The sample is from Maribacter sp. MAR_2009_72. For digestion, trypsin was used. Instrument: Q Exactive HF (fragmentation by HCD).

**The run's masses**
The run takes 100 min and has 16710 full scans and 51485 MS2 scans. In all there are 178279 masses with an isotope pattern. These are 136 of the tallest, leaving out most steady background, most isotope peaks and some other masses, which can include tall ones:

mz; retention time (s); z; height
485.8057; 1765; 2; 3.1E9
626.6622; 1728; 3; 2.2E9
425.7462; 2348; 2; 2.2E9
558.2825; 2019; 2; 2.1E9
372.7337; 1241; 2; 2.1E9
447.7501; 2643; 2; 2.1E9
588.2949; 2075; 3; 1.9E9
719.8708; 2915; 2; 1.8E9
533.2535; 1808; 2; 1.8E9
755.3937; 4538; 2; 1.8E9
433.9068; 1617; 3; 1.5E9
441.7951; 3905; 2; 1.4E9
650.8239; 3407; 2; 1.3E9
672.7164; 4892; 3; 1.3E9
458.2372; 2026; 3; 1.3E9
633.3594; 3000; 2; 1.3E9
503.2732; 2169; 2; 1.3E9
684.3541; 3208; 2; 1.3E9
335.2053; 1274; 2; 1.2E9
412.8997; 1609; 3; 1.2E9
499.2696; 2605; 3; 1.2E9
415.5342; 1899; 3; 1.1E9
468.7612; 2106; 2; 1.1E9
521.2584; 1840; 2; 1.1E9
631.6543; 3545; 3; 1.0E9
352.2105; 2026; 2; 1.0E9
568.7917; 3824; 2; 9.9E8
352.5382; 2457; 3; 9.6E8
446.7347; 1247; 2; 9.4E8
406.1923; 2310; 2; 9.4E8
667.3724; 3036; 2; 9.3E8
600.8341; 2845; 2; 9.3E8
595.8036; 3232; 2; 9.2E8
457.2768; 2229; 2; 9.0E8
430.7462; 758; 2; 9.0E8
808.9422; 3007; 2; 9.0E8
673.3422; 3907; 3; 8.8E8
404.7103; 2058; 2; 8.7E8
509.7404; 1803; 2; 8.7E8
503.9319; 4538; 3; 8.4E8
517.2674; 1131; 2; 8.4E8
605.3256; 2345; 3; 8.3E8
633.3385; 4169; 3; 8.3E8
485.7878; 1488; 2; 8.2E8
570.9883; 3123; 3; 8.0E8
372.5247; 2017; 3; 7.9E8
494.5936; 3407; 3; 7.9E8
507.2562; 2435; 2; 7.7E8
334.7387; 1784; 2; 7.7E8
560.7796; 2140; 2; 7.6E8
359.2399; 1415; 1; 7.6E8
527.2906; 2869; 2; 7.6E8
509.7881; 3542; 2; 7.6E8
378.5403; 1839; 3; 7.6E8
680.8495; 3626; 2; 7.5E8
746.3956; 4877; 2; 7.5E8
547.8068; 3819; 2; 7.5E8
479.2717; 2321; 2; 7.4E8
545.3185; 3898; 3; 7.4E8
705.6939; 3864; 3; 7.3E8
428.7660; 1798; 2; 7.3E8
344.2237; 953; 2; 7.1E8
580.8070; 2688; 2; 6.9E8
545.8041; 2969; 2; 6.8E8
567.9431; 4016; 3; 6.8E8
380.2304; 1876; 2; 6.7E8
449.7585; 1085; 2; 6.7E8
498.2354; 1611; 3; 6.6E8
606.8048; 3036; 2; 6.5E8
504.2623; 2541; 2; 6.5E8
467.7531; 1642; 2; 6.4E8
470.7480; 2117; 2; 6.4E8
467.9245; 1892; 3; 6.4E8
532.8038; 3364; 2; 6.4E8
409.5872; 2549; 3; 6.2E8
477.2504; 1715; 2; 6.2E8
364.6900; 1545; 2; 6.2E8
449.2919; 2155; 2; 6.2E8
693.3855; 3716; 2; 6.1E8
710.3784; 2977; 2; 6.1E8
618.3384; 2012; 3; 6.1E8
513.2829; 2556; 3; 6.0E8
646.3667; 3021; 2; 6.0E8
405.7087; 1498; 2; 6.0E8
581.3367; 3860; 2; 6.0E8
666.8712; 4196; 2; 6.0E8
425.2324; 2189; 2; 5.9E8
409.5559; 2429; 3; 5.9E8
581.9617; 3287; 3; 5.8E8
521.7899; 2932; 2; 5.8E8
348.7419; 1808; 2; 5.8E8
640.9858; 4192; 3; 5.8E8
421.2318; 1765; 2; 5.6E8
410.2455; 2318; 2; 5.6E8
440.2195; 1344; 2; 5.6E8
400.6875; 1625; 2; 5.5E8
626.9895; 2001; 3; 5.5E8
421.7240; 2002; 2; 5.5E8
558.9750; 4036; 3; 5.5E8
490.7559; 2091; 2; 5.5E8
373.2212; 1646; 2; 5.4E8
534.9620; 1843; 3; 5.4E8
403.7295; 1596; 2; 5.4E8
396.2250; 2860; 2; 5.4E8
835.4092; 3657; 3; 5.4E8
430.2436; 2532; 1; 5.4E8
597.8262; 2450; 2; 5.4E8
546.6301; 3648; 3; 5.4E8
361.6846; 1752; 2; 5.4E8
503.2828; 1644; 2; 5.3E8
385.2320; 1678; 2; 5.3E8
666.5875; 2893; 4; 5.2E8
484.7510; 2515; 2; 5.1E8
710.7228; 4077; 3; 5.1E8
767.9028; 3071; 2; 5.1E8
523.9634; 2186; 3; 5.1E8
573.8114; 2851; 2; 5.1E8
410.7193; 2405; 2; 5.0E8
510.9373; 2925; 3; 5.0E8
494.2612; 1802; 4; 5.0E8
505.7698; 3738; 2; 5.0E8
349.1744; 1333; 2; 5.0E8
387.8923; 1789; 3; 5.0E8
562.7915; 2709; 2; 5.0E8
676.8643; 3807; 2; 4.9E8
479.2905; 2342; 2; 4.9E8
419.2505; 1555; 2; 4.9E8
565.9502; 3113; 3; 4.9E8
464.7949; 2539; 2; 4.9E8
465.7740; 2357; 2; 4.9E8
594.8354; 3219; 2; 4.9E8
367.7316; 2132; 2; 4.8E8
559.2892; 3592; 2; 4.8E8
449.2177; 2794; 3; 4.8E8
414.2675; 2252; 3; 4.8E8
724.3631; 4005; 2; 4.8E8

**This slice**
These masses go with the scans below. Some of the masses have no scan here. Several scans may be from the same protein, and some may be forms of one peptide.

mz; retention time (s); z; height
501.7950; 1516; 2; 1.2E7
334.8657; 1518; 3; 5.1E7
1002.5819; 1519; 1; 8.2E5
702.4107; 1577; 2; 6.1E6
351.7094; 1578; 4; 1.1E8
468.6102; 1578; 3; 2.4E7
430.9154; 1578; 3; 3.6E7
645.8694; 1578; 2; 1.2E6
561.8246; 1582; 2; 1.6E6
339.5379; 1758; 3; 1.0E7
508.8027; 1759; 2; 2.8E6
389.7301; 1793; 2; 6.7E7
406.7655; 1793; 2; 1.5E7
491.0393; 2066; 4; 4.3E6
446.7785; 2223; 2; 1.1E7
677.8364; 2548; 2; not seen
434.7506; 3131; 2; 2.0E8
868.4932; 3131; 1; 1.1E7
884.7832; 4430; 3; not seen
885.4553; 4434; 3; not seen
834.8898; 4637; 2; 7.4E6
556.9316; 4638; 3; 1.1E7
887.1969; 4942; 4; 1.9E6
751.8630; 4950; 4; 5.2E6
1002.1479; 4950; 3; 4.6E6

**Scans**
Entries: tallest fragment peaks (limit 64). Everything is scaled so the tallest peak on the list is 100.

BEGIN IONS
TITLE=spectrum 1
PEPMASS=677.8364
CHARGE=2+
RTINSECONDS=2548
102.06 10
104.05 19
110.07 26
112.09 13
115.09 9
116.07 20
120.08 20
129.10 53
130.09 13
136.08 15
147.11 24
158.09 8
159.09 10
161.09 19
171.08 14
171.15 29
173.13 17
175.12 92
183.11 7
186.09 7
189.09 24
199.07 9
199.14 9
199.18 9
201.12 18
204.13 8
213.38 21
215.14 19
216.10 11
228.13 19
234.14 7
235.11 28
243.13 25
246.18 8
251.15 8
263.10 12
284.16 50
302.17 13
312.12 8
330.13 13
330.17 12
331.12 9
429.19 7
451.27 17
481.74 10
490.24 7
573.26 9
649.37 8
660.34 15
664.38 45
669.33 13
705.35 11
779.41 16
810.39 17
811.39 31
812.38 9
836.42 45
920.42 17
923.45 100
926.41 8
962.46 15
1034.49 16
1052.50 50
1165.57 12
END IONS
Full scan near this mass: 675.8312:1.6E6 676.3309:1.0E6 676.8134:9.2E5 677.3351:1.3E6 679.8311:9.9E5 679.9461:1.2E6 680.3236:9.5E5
Best hit: TSLESGDNVYLR with an M+1 precursor
Confidence in the match: 0.99
What each peak is: y8 = 923.45 | y1 = 175.12 | y9 = 1052.50 | b3-H2O = 284.16 | y5 = 664.38 | y7 = 836.42 | internal LE = 243.13 | b2 = 189.09 | a2 = 161.09 | internal LE-CO = 215.14 | internal SL = 201.12 | internal SL-CO = 173.13 | y3 = 451.27 | y9-H2O = 1034.49 | y6 = 779.41 | Imm-Y = 136.08 | b2-H2O = 171.08 | b3 = 302.17 | Imm-R-NH3 = 112.09 | y10 = 1165.57 | internal SLE = 330.17 | Imm-E = 102.06 | y1-NH3 = 158.09 | internal SL-H2O = 183.11

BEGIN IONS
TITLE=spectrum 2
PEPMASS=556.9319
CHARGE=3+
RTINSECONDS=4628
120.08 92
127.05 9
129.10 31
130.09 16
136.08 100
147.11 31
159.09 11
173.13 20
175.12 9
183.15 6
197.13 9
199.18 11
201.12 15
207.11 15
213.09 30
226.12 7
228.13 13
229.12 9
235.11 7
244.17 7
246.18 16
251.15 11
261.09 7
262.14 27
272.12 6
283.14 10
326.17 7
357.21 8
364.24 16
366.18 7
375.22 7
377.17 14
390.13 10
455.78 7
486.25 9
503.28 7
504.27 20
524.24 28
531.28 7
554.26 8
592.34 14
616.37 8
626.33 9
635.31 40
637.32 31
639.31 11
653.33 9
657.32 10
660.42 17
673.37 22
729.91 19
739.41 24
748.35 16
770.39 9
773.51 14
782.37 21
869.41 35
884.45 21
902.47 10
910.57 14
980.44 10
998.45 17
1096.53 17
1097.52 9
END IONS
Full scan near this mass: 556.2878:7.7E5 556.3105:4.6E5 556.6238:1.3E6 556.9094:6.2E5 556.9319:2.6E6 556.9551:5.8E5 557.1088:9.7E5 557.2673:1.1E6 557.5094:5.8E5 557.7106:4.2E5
Best hit: GDVQATVESFMEEVK
Confidence in the match: 0.99
What each peak is: Imm-F = 120.08 | y5 = 635.31 | y7 = 869.41 | y1 = 147.11 | y1-H2O = 129.10 | y6 = 782.37 | y4 = 504.27 | y8 = 998.45 | y1-NH3 = 130.09 | y2 = 246.18 | internal MEE = 390.13 | y8-H2O = 980.44 | b7-H2O = 653.33 | y9 = 1097.52 | y4-H2O = 486.25 | b6-H2O = 554.26 | y3-H2O = 357.21 | y3 = 375.22 | b3 = 272.12

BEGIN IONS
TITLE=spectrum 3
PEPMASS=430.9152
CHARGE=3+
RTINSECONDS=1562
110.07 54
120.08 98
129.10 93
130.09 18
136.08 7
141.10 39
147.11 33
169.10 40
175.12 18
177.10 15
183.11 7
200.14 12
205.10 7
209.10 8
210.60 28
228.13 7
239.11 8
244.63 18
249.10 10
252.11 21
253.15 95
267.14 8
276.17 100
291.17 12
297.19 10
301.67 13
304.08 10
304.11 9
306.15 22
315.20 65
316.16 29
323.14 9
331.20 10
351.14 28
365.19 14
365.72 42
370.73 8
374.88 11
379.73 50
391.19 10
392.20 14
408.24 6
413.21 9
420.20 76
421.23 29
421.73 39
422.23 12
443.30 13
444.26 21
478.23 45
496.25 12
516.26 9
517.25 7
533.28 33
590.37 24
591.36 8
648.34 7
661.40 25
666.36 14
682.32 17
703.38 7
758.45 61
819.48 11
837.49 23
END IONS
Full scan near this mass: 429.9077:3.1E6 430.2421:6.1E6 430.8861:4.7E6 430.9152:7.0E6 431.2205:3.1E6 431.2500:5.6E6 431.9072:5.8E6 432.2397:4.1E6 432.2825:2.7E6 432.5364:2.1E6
Best hit: PAHNIPAFKPAK
Confidence in the match: 0.99
What each peak is: internal FK = 276.17 | Imm-F = 120.08 | y1-H2O = 129.10 | b4 = 420.20 | y3 = 315.20 | y7 = 758.45 | Imm-H = 110.07 | y7²⁺ = 379.73 | b2 = 169.10 | a2 = 141.10 | y1 = 147.11 | b5 = 533.28 | internal PAF = 316.16 | b4²⁺ = 210.60 | y6 = 661.40 | y5 = 590.37 | b3 = 306.15 | internal PAFK = 444.26 | internal HN = 252.11 | y1-NH3 = 130.09 | a4 = 392.20 | internal HNI = 365.19 | y4 = 443.30 | y2-H2O = 200.14 | y10³⁺ = 374.88 | y3-H2O = 297.19 | internal AHN = 323.14 | internal AH = 209.10 | b5²⁺ = 267.14 | internal NI = 228.13

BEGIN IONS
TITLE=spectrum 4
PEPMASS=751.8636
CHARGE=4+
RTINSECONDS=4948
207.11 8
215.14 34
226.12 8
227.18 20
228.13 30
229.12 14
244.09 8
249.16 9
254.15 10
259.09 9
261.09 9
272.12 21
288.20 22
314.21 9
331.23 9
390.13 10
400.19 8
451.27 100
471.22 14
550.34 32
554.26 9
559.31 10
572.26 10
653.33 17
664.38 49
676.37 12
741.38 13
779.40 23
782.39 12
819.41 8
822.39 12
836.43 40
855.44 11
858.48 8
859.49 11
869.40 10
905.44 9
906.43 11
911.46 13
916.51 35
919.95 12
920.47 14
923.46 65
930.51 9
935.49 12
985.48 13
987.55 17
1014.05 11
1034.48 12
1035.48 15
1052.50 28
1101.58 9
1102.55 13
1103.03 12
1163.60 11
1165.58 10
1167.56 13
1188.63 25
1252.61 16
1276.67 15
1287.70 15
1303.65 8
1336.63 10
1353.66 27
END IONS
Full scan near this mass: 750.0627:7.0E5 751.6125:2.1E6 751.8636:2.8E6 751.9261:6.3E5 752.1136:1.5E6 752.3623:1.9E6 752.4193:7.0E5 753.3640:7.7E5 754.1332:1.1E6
Best hit: GDVQATVESFMEEVKTSLESGDNVYLR with an M+1 precursor
Confidence in the match: 0.99
What each peak is: y3 = 451.27 | y8 = 923.46 | y5 = 664.38 | y7 = 836.43 | y4 = 550.34 | internal VQ = 228.13 | y9 = 1052.50 | y12 = 1353.66 | y6 = 779.40 | y2 = 288.20 | b3 = 272.12 | b7-H2O = 653.33 | y11 = 1252.61 | y9-NH3 = 1035.48 | internal VE = 229.12 | b5 = 471.22 | y13²⁺ = 741.38 | y17²⁺ = 985.48 | b10 = 1034.48 | y16²⁺ = 919.95 | y8-NH3 = 906.43 | y15²⁺ = 855.44 | b6 = 572.26 | b9-H2O = 869.40 | y12-NH3 = 1336.63 | y10 = 1165.58 | internal MEE = 390.13 | internal ME = 261.09 | internal EE = 259.09 | y8-H2O = 905.44 | b6-H2O = 554.26 | y7-NH3 = 819.41 | b4 = 400.19

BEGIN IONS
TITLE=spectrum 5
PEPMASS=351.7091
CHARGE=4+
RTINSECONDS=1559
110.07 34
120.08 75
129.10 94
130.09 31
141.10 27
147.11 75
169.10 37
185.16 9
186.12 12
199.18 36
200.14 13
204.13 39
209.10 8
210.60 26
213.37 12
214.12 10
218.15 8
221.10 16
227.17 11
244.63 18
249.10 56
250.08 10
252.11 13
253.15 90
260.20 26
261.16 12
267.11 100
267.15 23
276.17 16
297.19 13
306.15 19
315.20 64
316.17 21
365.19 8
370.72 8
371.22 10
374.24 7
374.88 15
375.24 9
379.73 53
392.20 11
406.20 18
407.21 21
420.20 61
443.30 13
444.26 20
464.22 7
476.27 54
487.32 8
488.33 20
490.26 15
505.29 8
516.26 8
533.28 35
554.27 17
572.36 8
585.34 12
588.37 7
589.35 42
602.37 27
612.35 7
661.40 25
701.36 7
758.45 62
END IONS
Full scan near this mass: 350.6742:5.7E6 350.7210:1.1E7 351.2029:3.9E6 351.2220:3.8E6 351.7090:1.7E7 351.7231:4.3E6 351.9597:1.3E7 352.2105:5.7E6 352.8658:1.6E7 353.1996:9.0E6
Relative to scan 3, this peptide measures about 113.08 Da heavier. The two peak together, so the shorter may have broken off the longer in the ion source. Recurring here: that scan's y1, y3, y4, y6, y7, y7²⁺ and y10³⁺. Moved by the same mass, divided by the ion's charge: scan 3's b4 to 533.28 (b5 here), b4²⁺ to 267.15 (b5²⁺ here).
Best hit: IPAHNIPAFKPAK
Confidence in the match: 0.99
What each peak is: y1-H2O = 129.10 | y1 = 147.11 | Imm-F = 120.08 | y3 = 315.20 | y7 = 758.45 | internal PAHN = 420.20 | y7²⁺ = 379.73 | b5 = 533.28 | Imm-H = 110.07 | y1-NH3 = 130.09 | y6 = 661.40 | b5²⁺ = 267.15 | internal PAF = 316.17 | internal PAFK = 444.26 | internal PAH = 306.15 | y10³⁺ = 374.88 | y2-H2O = 200.14 | y4 = 443.30 | y3-H2O = 297.19 | a5 = 505.29 | internal HNI = 365.19 | y2 = 218.15 | b5-NH3 = 516.26 | internal PAFKPA = 612.35

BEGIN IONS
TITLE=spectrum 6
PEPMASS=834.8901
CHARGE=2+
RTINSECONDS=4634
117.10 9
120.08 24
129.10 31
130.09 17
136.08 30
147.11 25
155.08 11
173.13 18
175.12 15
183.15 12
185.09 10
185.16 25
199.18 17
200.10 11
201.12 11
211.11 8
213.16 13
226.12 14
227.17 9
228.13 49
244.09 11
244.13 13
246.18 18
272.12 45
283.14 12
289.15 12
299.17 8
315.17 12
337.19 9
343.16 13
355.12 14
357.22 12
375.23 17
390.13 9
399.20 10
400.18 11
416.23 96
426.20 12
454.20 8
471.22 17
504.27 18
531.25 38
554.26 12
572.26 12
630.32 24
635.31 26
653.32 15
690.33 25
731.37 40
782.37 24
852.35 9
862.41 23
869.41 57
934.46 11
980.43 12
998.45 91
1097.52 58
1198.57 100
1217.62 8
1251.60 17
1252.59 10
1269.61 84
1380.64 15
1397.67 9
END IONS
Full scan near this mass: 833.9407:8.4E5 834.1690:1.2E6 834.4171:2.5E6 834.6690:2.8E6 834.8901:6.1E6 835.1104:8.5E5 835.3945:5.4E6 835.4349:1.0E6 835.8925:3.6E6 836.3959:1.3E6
The same neutral mass as scan 2, at another charge and at about the same time. The peaks in common include that scan's y2, y3, y4, y5, y6, y7, y8 and y9.
Best hit: GDVQATVESFMEEVK
Confidence in the match: 0.99
What each peak is: y10 = 1198.57 | y8 = 998.45 | y11 = 1269.61 | y9 = 1097.52 | y7 = 869.41 | internal VQ = 228.13 | b3 = 272.12 | y1-H2O = 129.10 | y5 = 635.31 | y1 = 147.11 | y12-H2O²⁺ = 690.33 | Imm-F = 120.08 | y6 = 782.37 | internal TV-CO = 173.13 | y4 = 504.27 | y2 = 246.18 | y11-H2O = 1251.60 | y3 = 375.23 | b5 = 471.22 | y1-NH3 = 130.09 | b7-H2O = 653.32 | y12-NH3 = 1380.64 | a3 = 244.13 | internal DVQ = 343.16 | y3-H2O = 357.22 | b6-H2O = 554.26 | b6 = 572.26 | y8-H2O = 980.43 | y7-H2O²⁺ = 426.20 | internal TV = 201.12 | b4 = 400.18 | internal QA = 200.10 | y11-NH3 = 1252.59 | y12 = 1397.67 | internal MEE = 390.13 | internal VQA = 299.17 | b5-NH3 = 454.20

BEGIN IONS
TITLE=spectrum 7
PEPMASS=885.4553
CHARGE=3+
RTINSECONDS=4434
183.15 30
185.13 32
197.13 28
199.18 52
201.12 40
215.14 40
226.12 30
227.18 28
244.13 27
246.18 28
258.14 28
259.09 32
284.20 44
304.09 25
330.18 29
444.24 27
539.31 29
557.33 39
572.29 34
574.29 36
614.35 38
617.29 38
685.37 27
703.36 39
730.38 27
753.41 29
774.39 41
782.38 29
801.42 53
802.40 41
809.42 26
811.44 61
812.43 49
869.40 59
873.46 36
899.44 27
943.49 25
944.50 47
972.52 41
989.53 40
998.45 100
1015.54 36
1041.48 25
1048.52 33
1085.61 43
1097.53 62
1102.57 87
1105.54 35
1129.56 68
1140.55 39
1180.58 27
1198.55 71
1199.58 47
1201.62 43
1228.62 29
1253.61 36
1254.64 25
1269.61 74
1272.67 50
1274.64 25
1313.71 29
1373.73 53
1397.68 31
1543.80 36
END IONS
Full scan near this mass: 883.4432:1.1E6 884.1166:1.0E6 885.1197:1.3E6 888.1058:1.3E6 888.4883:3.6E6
Best hit: ISDKLGIEKGDVQATVESFMEEVK with an M+2 precursor
Confidence in the match: 0.98
What each peak is: y8 = 998.45 | y11 = 1269.61 | y10 = 1198.55 | y9 = 1097.53 | y7 = 869.40 | internal LGI = 284.20 | b2 = 201.12 | b5 = 557.33 | b6 = 614.35 | y5-H2O = 617.29 | b23²⁺ = 1253.61 | y19²⁺ = 1048.52 | y12 = 1397.68 | y6 = 782.38 | b5-H2O = 539.31 | y2 = 246.18 | b4 = 444.24

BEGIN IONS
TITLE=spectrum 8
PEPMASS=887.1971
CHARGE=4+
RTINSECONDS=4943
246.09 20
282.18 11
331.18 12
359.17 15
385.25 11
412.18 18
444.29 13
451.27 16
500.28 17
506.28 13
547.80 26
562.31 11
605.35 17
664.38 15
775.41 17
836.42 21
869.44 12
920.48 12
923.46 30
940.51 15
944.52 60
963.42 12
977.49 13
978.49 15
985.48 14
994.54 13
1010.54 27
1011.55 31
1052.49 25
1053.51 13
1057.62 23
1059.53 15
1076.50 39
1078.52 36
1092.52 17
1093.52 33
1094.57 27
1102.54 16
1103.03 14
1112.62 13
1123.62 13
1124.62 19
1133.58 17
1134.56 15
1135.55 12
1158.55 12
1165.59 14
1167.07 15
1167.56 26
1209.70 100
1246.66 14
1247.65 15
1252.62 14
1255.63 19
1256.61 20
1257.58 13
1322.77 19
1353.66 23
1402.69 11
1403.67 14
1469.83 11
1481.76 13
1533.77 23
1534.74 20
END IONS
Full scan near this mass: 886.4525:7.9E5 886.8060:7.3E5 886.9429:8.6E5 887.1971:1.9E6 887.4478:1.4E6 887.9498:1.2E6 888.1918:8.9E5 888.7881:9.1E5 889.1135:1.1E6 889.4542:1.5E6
Best hit: LGIEKGDVQATVESFMEEVKTSLESGDNVYLR with an M+2 precursor
Confidence in the match: 0.90
What each peak is: y19-H2O²⁺ = 1093.52 | b10 = 1011.55 | y8 = 923.46 | b11-H2O = 1094.57 | b11-H2O²⁺ = 547.80 | y20²⁺+i = 1167.56 | y9 = 1052.49 | y12 = 1353.66 | y7 = 836.42 | y19²⁺ = 1102.54 | y3 = 451.27 | y5 = 664.38 | y20²⁺ = 1167.07 | b9 = 940.51 | y17²⁺ = 985.48 | y11 = 1252.62 | y10 = 1165.59 | y13 = 1481.76 | b10²⁺ = 506.28 | b10-NH3 = 994.54 | y20-NH3²⁺ = 1158.55

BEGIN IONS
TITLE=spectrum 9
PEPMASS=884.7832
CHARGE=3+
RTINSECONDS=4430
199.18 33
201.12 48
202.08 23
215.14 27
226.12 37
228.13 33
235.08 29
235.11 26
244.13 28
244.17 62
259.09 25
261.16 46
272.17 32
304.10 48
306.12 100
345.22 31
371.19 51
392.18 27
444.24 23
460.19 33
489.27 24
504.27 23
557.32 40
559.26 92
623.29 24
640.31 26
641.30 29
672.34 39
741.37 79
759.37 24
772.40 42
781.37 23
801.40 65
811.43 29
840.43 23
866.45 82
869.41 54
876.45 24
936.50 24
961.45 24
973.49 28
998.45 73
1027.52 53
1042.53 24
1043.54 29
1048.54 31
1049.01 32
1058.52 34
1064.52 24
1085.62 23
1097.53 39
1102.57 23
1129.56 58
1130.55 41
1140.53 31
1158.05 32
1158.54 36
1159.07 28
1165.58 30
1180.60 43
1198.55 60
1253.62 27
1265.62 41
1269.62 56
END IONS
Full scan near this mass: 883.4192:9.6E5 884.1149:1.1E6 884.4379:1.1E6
Against scan 2, this peptide measures about 983.55 Da heavier. Recurring here: scan 2's y4, y7, y8 and y9.
Best hit: ISDKLGIEKGDVQATVESFMEEVK
Confidence in the match: 0.90
What each peak is: y8 = 998.45 | y10 = 1198.55 | y11 = 1269.62 | y7 = 869.41 | b2 = 201.12 | b21-H2O²⁺ = 1130.55 | b5 = 557.32 | y9 = 1097.53 | b23²⁺ = 1253.62 | y4 = 504.27 | b4 = 444.24

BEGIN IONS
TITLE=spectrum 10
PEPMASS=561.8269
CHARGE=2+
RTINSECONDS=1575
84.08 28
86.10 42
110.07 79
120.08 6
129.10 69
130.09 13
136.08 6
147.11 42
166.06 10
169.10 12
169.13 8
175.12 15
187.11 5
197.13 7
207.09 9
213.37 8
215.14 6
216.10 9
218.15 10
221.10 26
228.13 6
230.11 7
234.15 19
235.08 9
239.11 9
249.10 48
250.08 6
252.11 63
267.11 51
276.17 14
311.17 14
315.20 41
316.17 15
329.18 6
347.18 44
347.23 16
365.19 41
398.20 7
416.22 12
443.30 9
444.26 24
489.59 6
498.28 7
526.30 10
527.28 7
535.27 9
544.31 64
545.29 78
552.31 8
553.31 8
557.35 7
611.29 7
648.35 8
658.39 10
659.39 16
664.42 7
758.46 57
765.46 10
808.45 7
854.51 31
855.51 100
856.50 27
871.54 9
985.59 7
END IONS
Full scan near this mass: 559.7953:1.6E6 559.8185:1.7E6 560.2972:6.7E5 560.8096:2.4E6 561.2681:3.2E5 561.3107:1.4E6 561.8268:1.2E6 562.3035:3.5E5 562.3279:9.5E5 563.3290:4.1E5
Relative to scan 3, the neutral mass is about 168.08 Da lighter. Recurring here: that scan's y1, y3, y4 and y7. Shifted by that mass: scan 3's b4 to 252.11 (b2 here), b5 to 365.19 (b3 here).
Best hit: HNIPAFKPAK
Confidence in the match: 0.99
What each peak is: Imm-H = 110.07 | y1-H2O = 129.10 | b2 = 252.11 | y7 = 758.46 | b3-H2O = 347.18 | y1 = 147.11 | Imm-L/I = 86.10 | y3 = 315.20 | b3 = 365.19 | y8-NH3 = 854.51 | Imm-K-NH3 = 84.08 | internal PAFK = 444.26 | internal PAF = 316.17 | y1-NH3 = 130.09 | y2 = 218.15 | b2-NH3 = 235.08 | y8 = 871.54 | y4 = 443.30 | prec-NH3²⁺ = 553.31 | y9 = 985.59 | b7 = 808.45 | Imm-F = 120.08

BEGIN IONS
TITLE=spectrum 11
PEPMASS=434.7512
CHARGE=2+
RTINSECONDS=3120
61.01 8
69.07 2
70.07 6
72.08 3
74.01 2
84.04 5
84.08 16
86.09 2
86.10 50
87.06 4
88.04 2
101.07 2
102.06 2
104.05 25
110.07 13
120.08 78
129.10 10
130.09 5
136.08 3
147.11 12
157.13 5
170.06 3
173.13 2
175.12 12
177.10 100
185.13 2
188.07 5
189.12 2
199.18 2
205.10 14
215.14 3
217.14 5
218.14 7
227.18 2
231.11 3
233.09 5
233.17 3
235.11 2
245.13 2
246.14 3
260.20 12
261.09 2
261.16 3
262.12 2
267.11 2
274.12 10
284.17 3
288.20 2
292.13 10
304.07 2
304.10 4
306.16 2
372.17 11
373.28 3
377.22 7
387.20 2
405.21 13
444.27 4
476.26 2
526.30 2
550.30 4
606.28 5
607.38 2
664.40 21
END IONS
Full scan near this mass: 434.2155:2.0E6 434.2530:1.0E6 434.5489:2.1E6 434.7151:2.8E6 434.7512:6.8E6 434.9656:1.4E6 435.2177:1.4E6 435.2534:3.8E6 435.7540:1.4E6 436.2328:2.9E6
Best hit: GFGSFIIK
Confidence in the match: 0.98
What each peak is: a2 = 177.10 | Imm-F = 120.08 | Imm-L/I = 86.10 | y6 = 664.40 | Imm-K-NH3 = 84.08 | b2 = 205.10 | internal GSFI = 405.21 | y2 = 260.20 | y1 = 147.11 | y1-H2O = 129.10 | internal FGS-H2O = 274.12 | internal FGS = 292.13 | y1-NH3 = 130.09 | internal FI = 261.16 | internal FI-CO = 233.17 | y3 = 373.28 | b3 = 262.12 | y5 = 607.38 | internal II = 227.18 | internal II-CO = 199.18 | internal SF = 235.11

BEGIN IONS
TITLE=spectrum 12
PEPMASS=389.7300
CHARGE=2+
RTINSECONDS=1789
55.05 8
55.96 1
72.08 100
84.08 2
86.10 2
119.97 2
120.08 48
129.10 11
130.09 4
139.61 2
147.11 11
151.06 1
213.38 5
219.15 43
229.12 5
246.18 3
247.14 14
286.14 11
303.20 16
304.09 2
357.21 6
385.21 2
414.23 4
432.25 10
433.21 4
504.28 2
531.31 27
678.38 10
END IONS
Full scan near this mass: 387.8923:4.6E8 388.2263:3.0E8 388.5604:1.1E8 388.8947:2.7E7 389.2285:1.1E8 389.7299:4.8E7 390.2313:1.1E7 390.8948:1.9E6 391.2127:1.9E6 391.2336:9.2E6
Best hit: VFVEGVK with an M+1 precursor
Confidence in the match: 0.99
What each peak is: Imm-V = 72.08 | Imm-F = 120.08 | a2 = 219.15 | y5 = 531.31 | y3 = 303.20 | b2 = 247.14 | y1-H2O = 129.10 | y1 = 147.11 | internal VEG = 286.14 | y4 = 432.25 | y6 = 678.38 | internal VE = 229.12 | internal FVEG = 433.21 | y4-H2O = 414.23 | y1-NH3 = 130.09 | y2 = 246.18 | Imm-K-NH3 = 84.08 | internal VEGV = 385.21

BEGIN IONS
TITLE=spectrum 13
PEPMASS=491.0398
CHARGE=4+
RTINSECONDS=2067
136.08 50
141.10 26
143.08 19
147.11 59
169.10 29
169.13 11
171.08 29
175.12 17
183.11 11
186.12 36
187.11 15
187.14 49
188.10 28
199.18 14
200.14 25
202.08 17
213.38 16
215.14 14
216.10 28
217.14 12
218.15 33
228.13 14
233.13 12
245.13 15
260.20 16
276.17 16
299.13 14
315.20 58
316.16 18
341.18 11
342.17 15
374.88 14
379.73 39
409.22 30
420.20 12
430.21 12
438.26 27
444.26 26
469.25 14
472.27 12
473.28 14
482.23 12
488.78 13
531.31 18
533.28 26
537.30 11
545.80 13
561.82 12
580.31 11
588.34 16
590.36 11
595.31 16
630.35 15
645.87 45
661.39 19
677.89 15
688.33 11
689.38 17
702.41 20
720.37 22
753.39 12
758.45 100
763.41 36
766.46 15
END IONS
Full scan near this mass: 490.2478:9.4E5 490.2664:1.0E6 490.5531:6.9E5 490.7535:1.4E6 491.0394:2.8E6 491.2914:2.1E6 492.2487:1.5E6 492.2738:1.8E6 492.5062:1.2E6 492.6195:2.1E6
Relative to scan 5, this peptide measures about 557.32 Da heavier. The peaks in common include that scan's y1, y2, y3, y6, y7, y7²⁺ and y10³⁺. Shifted by that mass, divided by the ion's charge: that scan's b5²⁺ to 545.80 (b10²⁺ here).
Best hit: NTTIKIPAHNIPAFKPAK
Confidence in the match: 0.99
What each peak is: y7 = 758.45 | y1 = 147.11 | y3 = 315.20 | y12²⁺ = 645.87 | y7²⁺ = 379.73 | y2 = 218.15 | a2 = 188.10 | b2 = 216.10 | internal PAHNI = 533.28 | internal PAFK = 444.26 | y2-H2O = 200.14 | y13²⁺ = 702.41 | y6 = 661.39 | internal PAF = 316.16 | y14²⁺ = 766.46 | y10³⁺ = 374.88 | b3-H2O = 299.13 | b10²⁺ = 545.80 | b9²⁺ = 488.78 | internal PAHN = 420.20 | y10²⁺ = 561.82 | y5 = 590.36

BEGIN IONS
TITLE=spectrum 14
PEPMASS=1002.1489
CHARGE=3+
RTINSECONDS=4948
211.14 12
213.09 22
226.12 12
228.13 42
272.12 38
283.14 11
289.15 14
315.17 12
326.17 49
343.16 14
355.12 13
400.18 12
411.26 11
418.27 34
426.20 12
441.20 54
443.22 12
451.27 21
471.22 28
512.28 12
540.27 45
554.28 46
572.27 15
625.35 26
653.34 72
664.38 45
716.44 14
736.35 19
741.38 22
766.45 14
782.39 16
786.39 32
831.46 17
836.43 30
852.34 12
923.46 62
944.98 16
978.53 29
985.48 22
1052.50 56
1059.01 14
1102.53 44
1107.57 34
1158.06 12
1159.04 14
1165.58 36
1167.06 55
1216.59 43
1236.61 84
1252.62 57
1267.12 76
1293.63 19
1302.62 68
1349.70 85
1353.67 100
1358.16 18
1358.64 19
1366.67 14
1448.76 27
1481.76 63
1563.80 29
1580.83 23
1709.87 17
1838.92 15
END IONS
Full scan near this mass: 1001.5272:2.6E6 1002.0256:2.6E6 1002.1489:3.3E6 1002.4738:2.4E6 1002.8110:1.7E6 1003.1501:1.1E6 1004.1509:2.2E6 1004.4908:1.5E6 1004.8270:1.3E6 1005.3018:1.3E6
Best hit: GDVQATVESFMEEVKTSLESGDNVYLR with an M+1 precursor
Confidence in the match: 0.99
What each peak is: y12 = 1353.67 | y22²⁺ = 1267.12 | y23²⁺ = 1302.62 | y13 = 1481.76 | y8 = 923.46 | y11 = 1252.62 | y9 = 1052.50 | y20²⁺ = 1167.06 | y5 = 664.38 | y19²⁺ = 1102.53 | y21²⁺ = 1216.59 | internal VQ = 228.13 | b3 = 272.12 | y10 = 1165.58 | y7 = 836.43 | y14-NH3 = 1563.80 | b5 = 471.22 | y14 = 1580.83 | y13²⁺ = 741.38 | y17²⁺ = 985.48 | y3 = 451.27 | y23-H2O²⁺ = 1293.63 | y24-NH3²⁺ = 1358.16 | y15 = 1709.87 | b6 = 572.27 | y16 = 1838.92 | y24²⁺ = 1366.67 | y18²⁺ = 1059.01 | internal DVQ = 343.16 | y20-H2O²⁺ = 1158.06 | b4 = 400.18

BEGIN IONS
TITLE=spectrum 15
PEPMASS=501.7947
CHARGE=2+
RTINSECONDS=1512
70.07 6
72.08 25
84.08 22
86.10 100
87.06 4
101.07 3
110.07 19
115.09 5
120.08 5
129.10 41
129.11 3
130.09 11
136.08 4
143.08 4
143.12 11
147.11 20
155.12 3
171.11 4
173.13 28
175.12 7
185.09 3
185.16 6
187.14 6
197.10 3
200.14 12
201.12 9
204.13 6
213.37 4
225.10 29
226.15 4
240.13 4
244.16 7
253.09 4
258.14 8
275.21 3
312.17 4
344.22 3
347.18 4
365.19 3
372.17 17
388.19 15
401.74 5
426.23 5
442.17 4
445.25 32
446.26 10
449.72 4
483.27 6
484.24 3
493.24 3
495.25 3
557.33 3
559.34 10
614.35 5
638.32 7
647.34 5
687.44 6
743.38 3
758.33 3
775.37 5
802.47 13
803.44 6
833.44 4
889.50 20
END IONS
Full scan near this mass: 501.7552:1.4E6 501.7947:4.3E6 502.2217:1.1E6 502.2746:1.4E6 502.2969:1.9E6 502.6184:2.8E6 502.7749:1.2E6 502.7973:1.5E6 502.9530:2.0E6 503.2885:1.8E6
Best hit: ISDKLGIEK
Confidence in the match: 0.99
What each peak is: Imm-L/I = 86.10 | y1-H2O = 129.10 | y8²⁺ = 445.25 | a2 = 173.13 | Imm-K-NH3 = 84.08 | y8 = 889.50 | y1 = 147.11 | y7 = 802.47 | internal LG-CO = 143.12 | y1-NH3 = 130.09 | y5 = 559.34 | y4 = 446.26 | b2 = 201.12 | y2-H2O = 258.14 | y6 = 687.44 | b4-H2O = 426.23 | y7²⁺ = 401.74 | b6 = 614.35 | internal LG = 171.11 | y6²⁺ = 344.22 | b5 = 557.33

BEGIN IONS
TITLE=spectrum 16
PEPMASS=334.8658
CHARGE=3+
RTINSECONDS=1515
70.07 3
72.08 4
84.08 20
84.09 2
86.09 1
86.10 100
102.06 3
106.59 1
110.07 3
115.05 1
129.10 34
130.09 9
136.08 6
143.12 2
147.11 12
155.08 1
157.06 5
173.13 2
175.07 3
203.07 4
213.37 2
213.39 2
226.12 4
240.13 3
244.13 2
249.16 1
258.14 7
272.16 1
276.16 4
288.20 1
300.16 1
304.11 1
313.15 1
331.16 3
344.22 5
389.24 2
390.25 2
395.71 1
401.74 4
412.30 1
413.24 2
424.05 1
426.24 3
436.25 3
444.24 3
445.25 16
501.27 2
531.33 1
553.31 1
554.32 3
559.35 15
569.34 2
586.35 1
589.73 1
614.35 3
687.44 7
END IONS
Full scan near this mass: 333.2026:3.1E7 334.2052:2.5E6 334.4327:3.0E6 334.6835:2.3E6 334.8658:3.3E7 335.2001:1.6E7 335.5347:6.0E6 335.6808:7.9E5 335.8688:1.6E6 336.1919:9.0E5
The same neutral mass as scan 15, in a different charge state and at about the same time. The peaks in common include scan 15's b6, y1, y5, y6, y6²⁺, y7²⁺ and y8²⁺.
Best hit: ISDKLGIEK
Confidence in the match: 0.99
What each peak is: Imm-L/I = 86.10 | y1-H2O = 129.10 | Imm-K-NH3 = 84.08 | y8²⁺ = 445.25 | y5 = 559.35 | y1 = 147.11 | y1-NH3 = 130.09 | y6 = 687.44 | y2-H2O = 258.14 | y6²⁺ = 344.22 | y2 = 276.16 | y7²⁺ = 401.74 | internal SD = 203.07 | Imm-E = 102.06 | y8-H2O²⁺ = 436.25 | b4 = 444.24 | internal SD-CO = 175.07 | internal SDK = 331.16 | b4-H2O = 426.24 | b6 = 614.35 | internal LGIE = 413.24 | a2 = 173.13 | internal DK = 244.13 | y3 = 389.24 | internal GIE = 300.16 | a6 = 586.35 | internal SDK-H2O = 313.15

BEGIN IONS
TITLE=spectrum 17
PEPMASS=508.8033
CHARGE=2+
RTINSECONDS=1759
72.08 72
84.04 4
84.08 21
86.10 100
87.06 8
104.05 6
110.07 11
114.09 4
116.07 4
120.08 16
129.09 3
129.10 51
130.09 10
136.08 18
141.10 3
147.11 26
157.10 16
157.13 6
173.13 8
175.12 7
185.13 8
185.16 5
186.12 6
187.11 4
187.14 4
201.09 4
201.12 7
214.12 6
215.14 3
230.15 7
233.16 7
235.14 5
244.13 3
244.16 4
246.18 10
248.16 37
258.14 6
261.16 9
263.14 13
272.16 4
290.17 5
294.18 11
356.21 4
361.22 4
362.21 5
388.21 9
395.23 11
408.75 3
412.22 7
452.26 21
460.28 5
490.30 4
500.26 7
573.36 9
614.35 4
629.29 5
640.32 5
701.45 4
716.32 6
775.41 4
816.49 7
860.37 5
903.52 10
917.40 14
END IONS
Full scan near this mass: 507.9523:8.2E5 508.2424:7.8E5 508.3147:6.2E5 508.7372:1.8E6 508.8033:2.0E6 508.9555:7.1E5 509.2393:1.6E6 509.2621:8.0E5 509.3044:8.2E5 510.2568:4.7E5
Compared with scan 16, the neutral mass is about 14.02 Da heavier. The peaks in common include that scan's b6 and y1. Moved by the same mass, divided by the ion's charge: scan 16's y2 to 290.17, y5 to 573.36, y7²⁺ to 408.75, y8²⁺ to 452.26.
Best hit: ISDKLGIE[+14.0157]K
Confidence in the match: 0.90
What each peak is: Imm-L/I = 86.10 | y1-H2O = 129.10 | y1 = 147.11 | y8²⁺ = 452.26 | Imm-K-NH3 = 84.08 | y1-NH3 = 130.09 | y8 = 903.52 | y5 = 573.36 | a2 = 173.13 | y7 = 816.49 | b2 = 201.12 | y4 = 460.28 | y2 = 290.17 | y2-H2O = 272.16 | b6 = 614.35 | y7²⁺ = 408.75

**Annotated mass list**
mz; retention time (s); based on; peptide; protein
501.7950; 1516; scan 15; ISDKLGIEK; DNA-binding protein HU-beta (A0A1H4KAZ0)
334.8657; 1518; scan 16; ISDKLGIEK; DNA-binding protein HU-beta (A0A1H4KAZ0)
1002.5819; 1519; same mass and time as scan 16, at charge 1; ISDKLGIEK; DNA-binding protein HU-beta (A0A1H4KAZ0)
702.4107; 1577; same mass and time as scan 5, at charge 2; IPAHNIPAFKPAK; DNA-binding protein HU-beta (A0A1H4KAZ0)
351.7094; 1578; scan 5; IPAHNIPAFKPAK; DNA-binding protein HU-beta (A0A1H4KAZ0)
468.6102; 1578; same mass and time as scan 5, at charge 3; IPAHNIPAFKPAK; DNA-binding protein HU-beta (A0A1H4KAZ0)
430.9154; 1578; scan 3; PAHNIPAFKPAK; DNA-binding protein HU-beta (A0A1H4KAZ0)
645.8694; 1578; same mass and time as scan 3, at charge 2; PAHNIPAFKPAK; DNA-binding protein HU-beta (A0A1H4KAZ0)
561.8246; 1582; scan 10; HNIPAFKPAK; DNA-binding protein HU-beta (A0A1H4KAZ0)
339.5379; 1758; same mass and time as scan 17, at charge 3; ISDKLGIE[+14.0157]K; DNA-binding protein HU-beta (A0A1H4KAZ0)
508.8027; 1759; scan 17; ISDKLGIE[+14.0157]K; DNA-binding protein HU-beta (A0A1H4KAZ0)
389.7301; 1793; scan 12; VFVEGVK with an M+1 precursor; DNA-binding protein HU-beta (A0A1H4KAZ0)
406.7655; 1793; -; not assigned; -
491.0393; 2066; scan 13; NTTIKIPAHNIPAFKPAK; DNA-binding protein HU-beta (A0A1H4KAZ0)
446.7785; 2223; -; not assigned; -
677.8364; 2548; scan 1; TSLESGDNVYLR with an M+1 precursor; DNA-binding protein HU-beta (A0A1H4KAZ0)
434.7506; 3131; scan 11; GFGSFIIK; DNA-binding protein HU-beta (A0A1H4KAZ0)
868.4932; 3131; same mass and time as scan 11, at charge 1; GFGSFIIK; DNA-binding protein HU-beta (A0A1H4KAZ0)
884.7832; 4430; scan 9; ISDKLGIEKGDVQATVESFMEEVK; DNA-binding protein HU-beta (A0A1H4KAZ0)
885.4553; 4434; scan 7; ISDKLGIEKGDVQATVESFMEEVK with an M+2 precursor; DNA-binding protein HU-beta (A0A1H4KAZ0)
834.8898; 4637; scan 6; GDVQATVESFMEEVK; DNA-binding protein HU-beta (A0A1H4KAZ0)
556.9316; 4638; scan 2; GDVQATVESFMEEVK; DNA-binding protein HU-beta (A0A1H4KAZ0)
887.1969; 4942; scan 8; LGIEKGDVQATVESFMEEVKTSLESGDNVYLR with an M+2 precursor; DNA-binding protein HU-beta (A0A1H4KAZ0)
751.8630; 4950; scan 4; GDVQATVESFMEEVKTSLESGDNVYLR with an M+1 precursor; DNA-binding protein HU-beta (A0A1H4KAZ0)
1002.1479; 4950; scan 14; GDVQATVESFMEEVKTSLESGDNVYLR with an M+1 precursor; DNA-binding protein HU-beta (A0A1H4KAZ0)

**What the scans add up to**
- Scans 1, 2, 3, 4, 5, 6, 7, 8, 9, 10, 11, 12, 13, 14, 15, 16 and 17: 12 peptides of DNA-binding protein HU-beta (SAMN05192540_0850, A0A1H4KAZ0, Maribacter dokdonensis). These scans cover residues 10-53 and 66-90 of its 96 residues.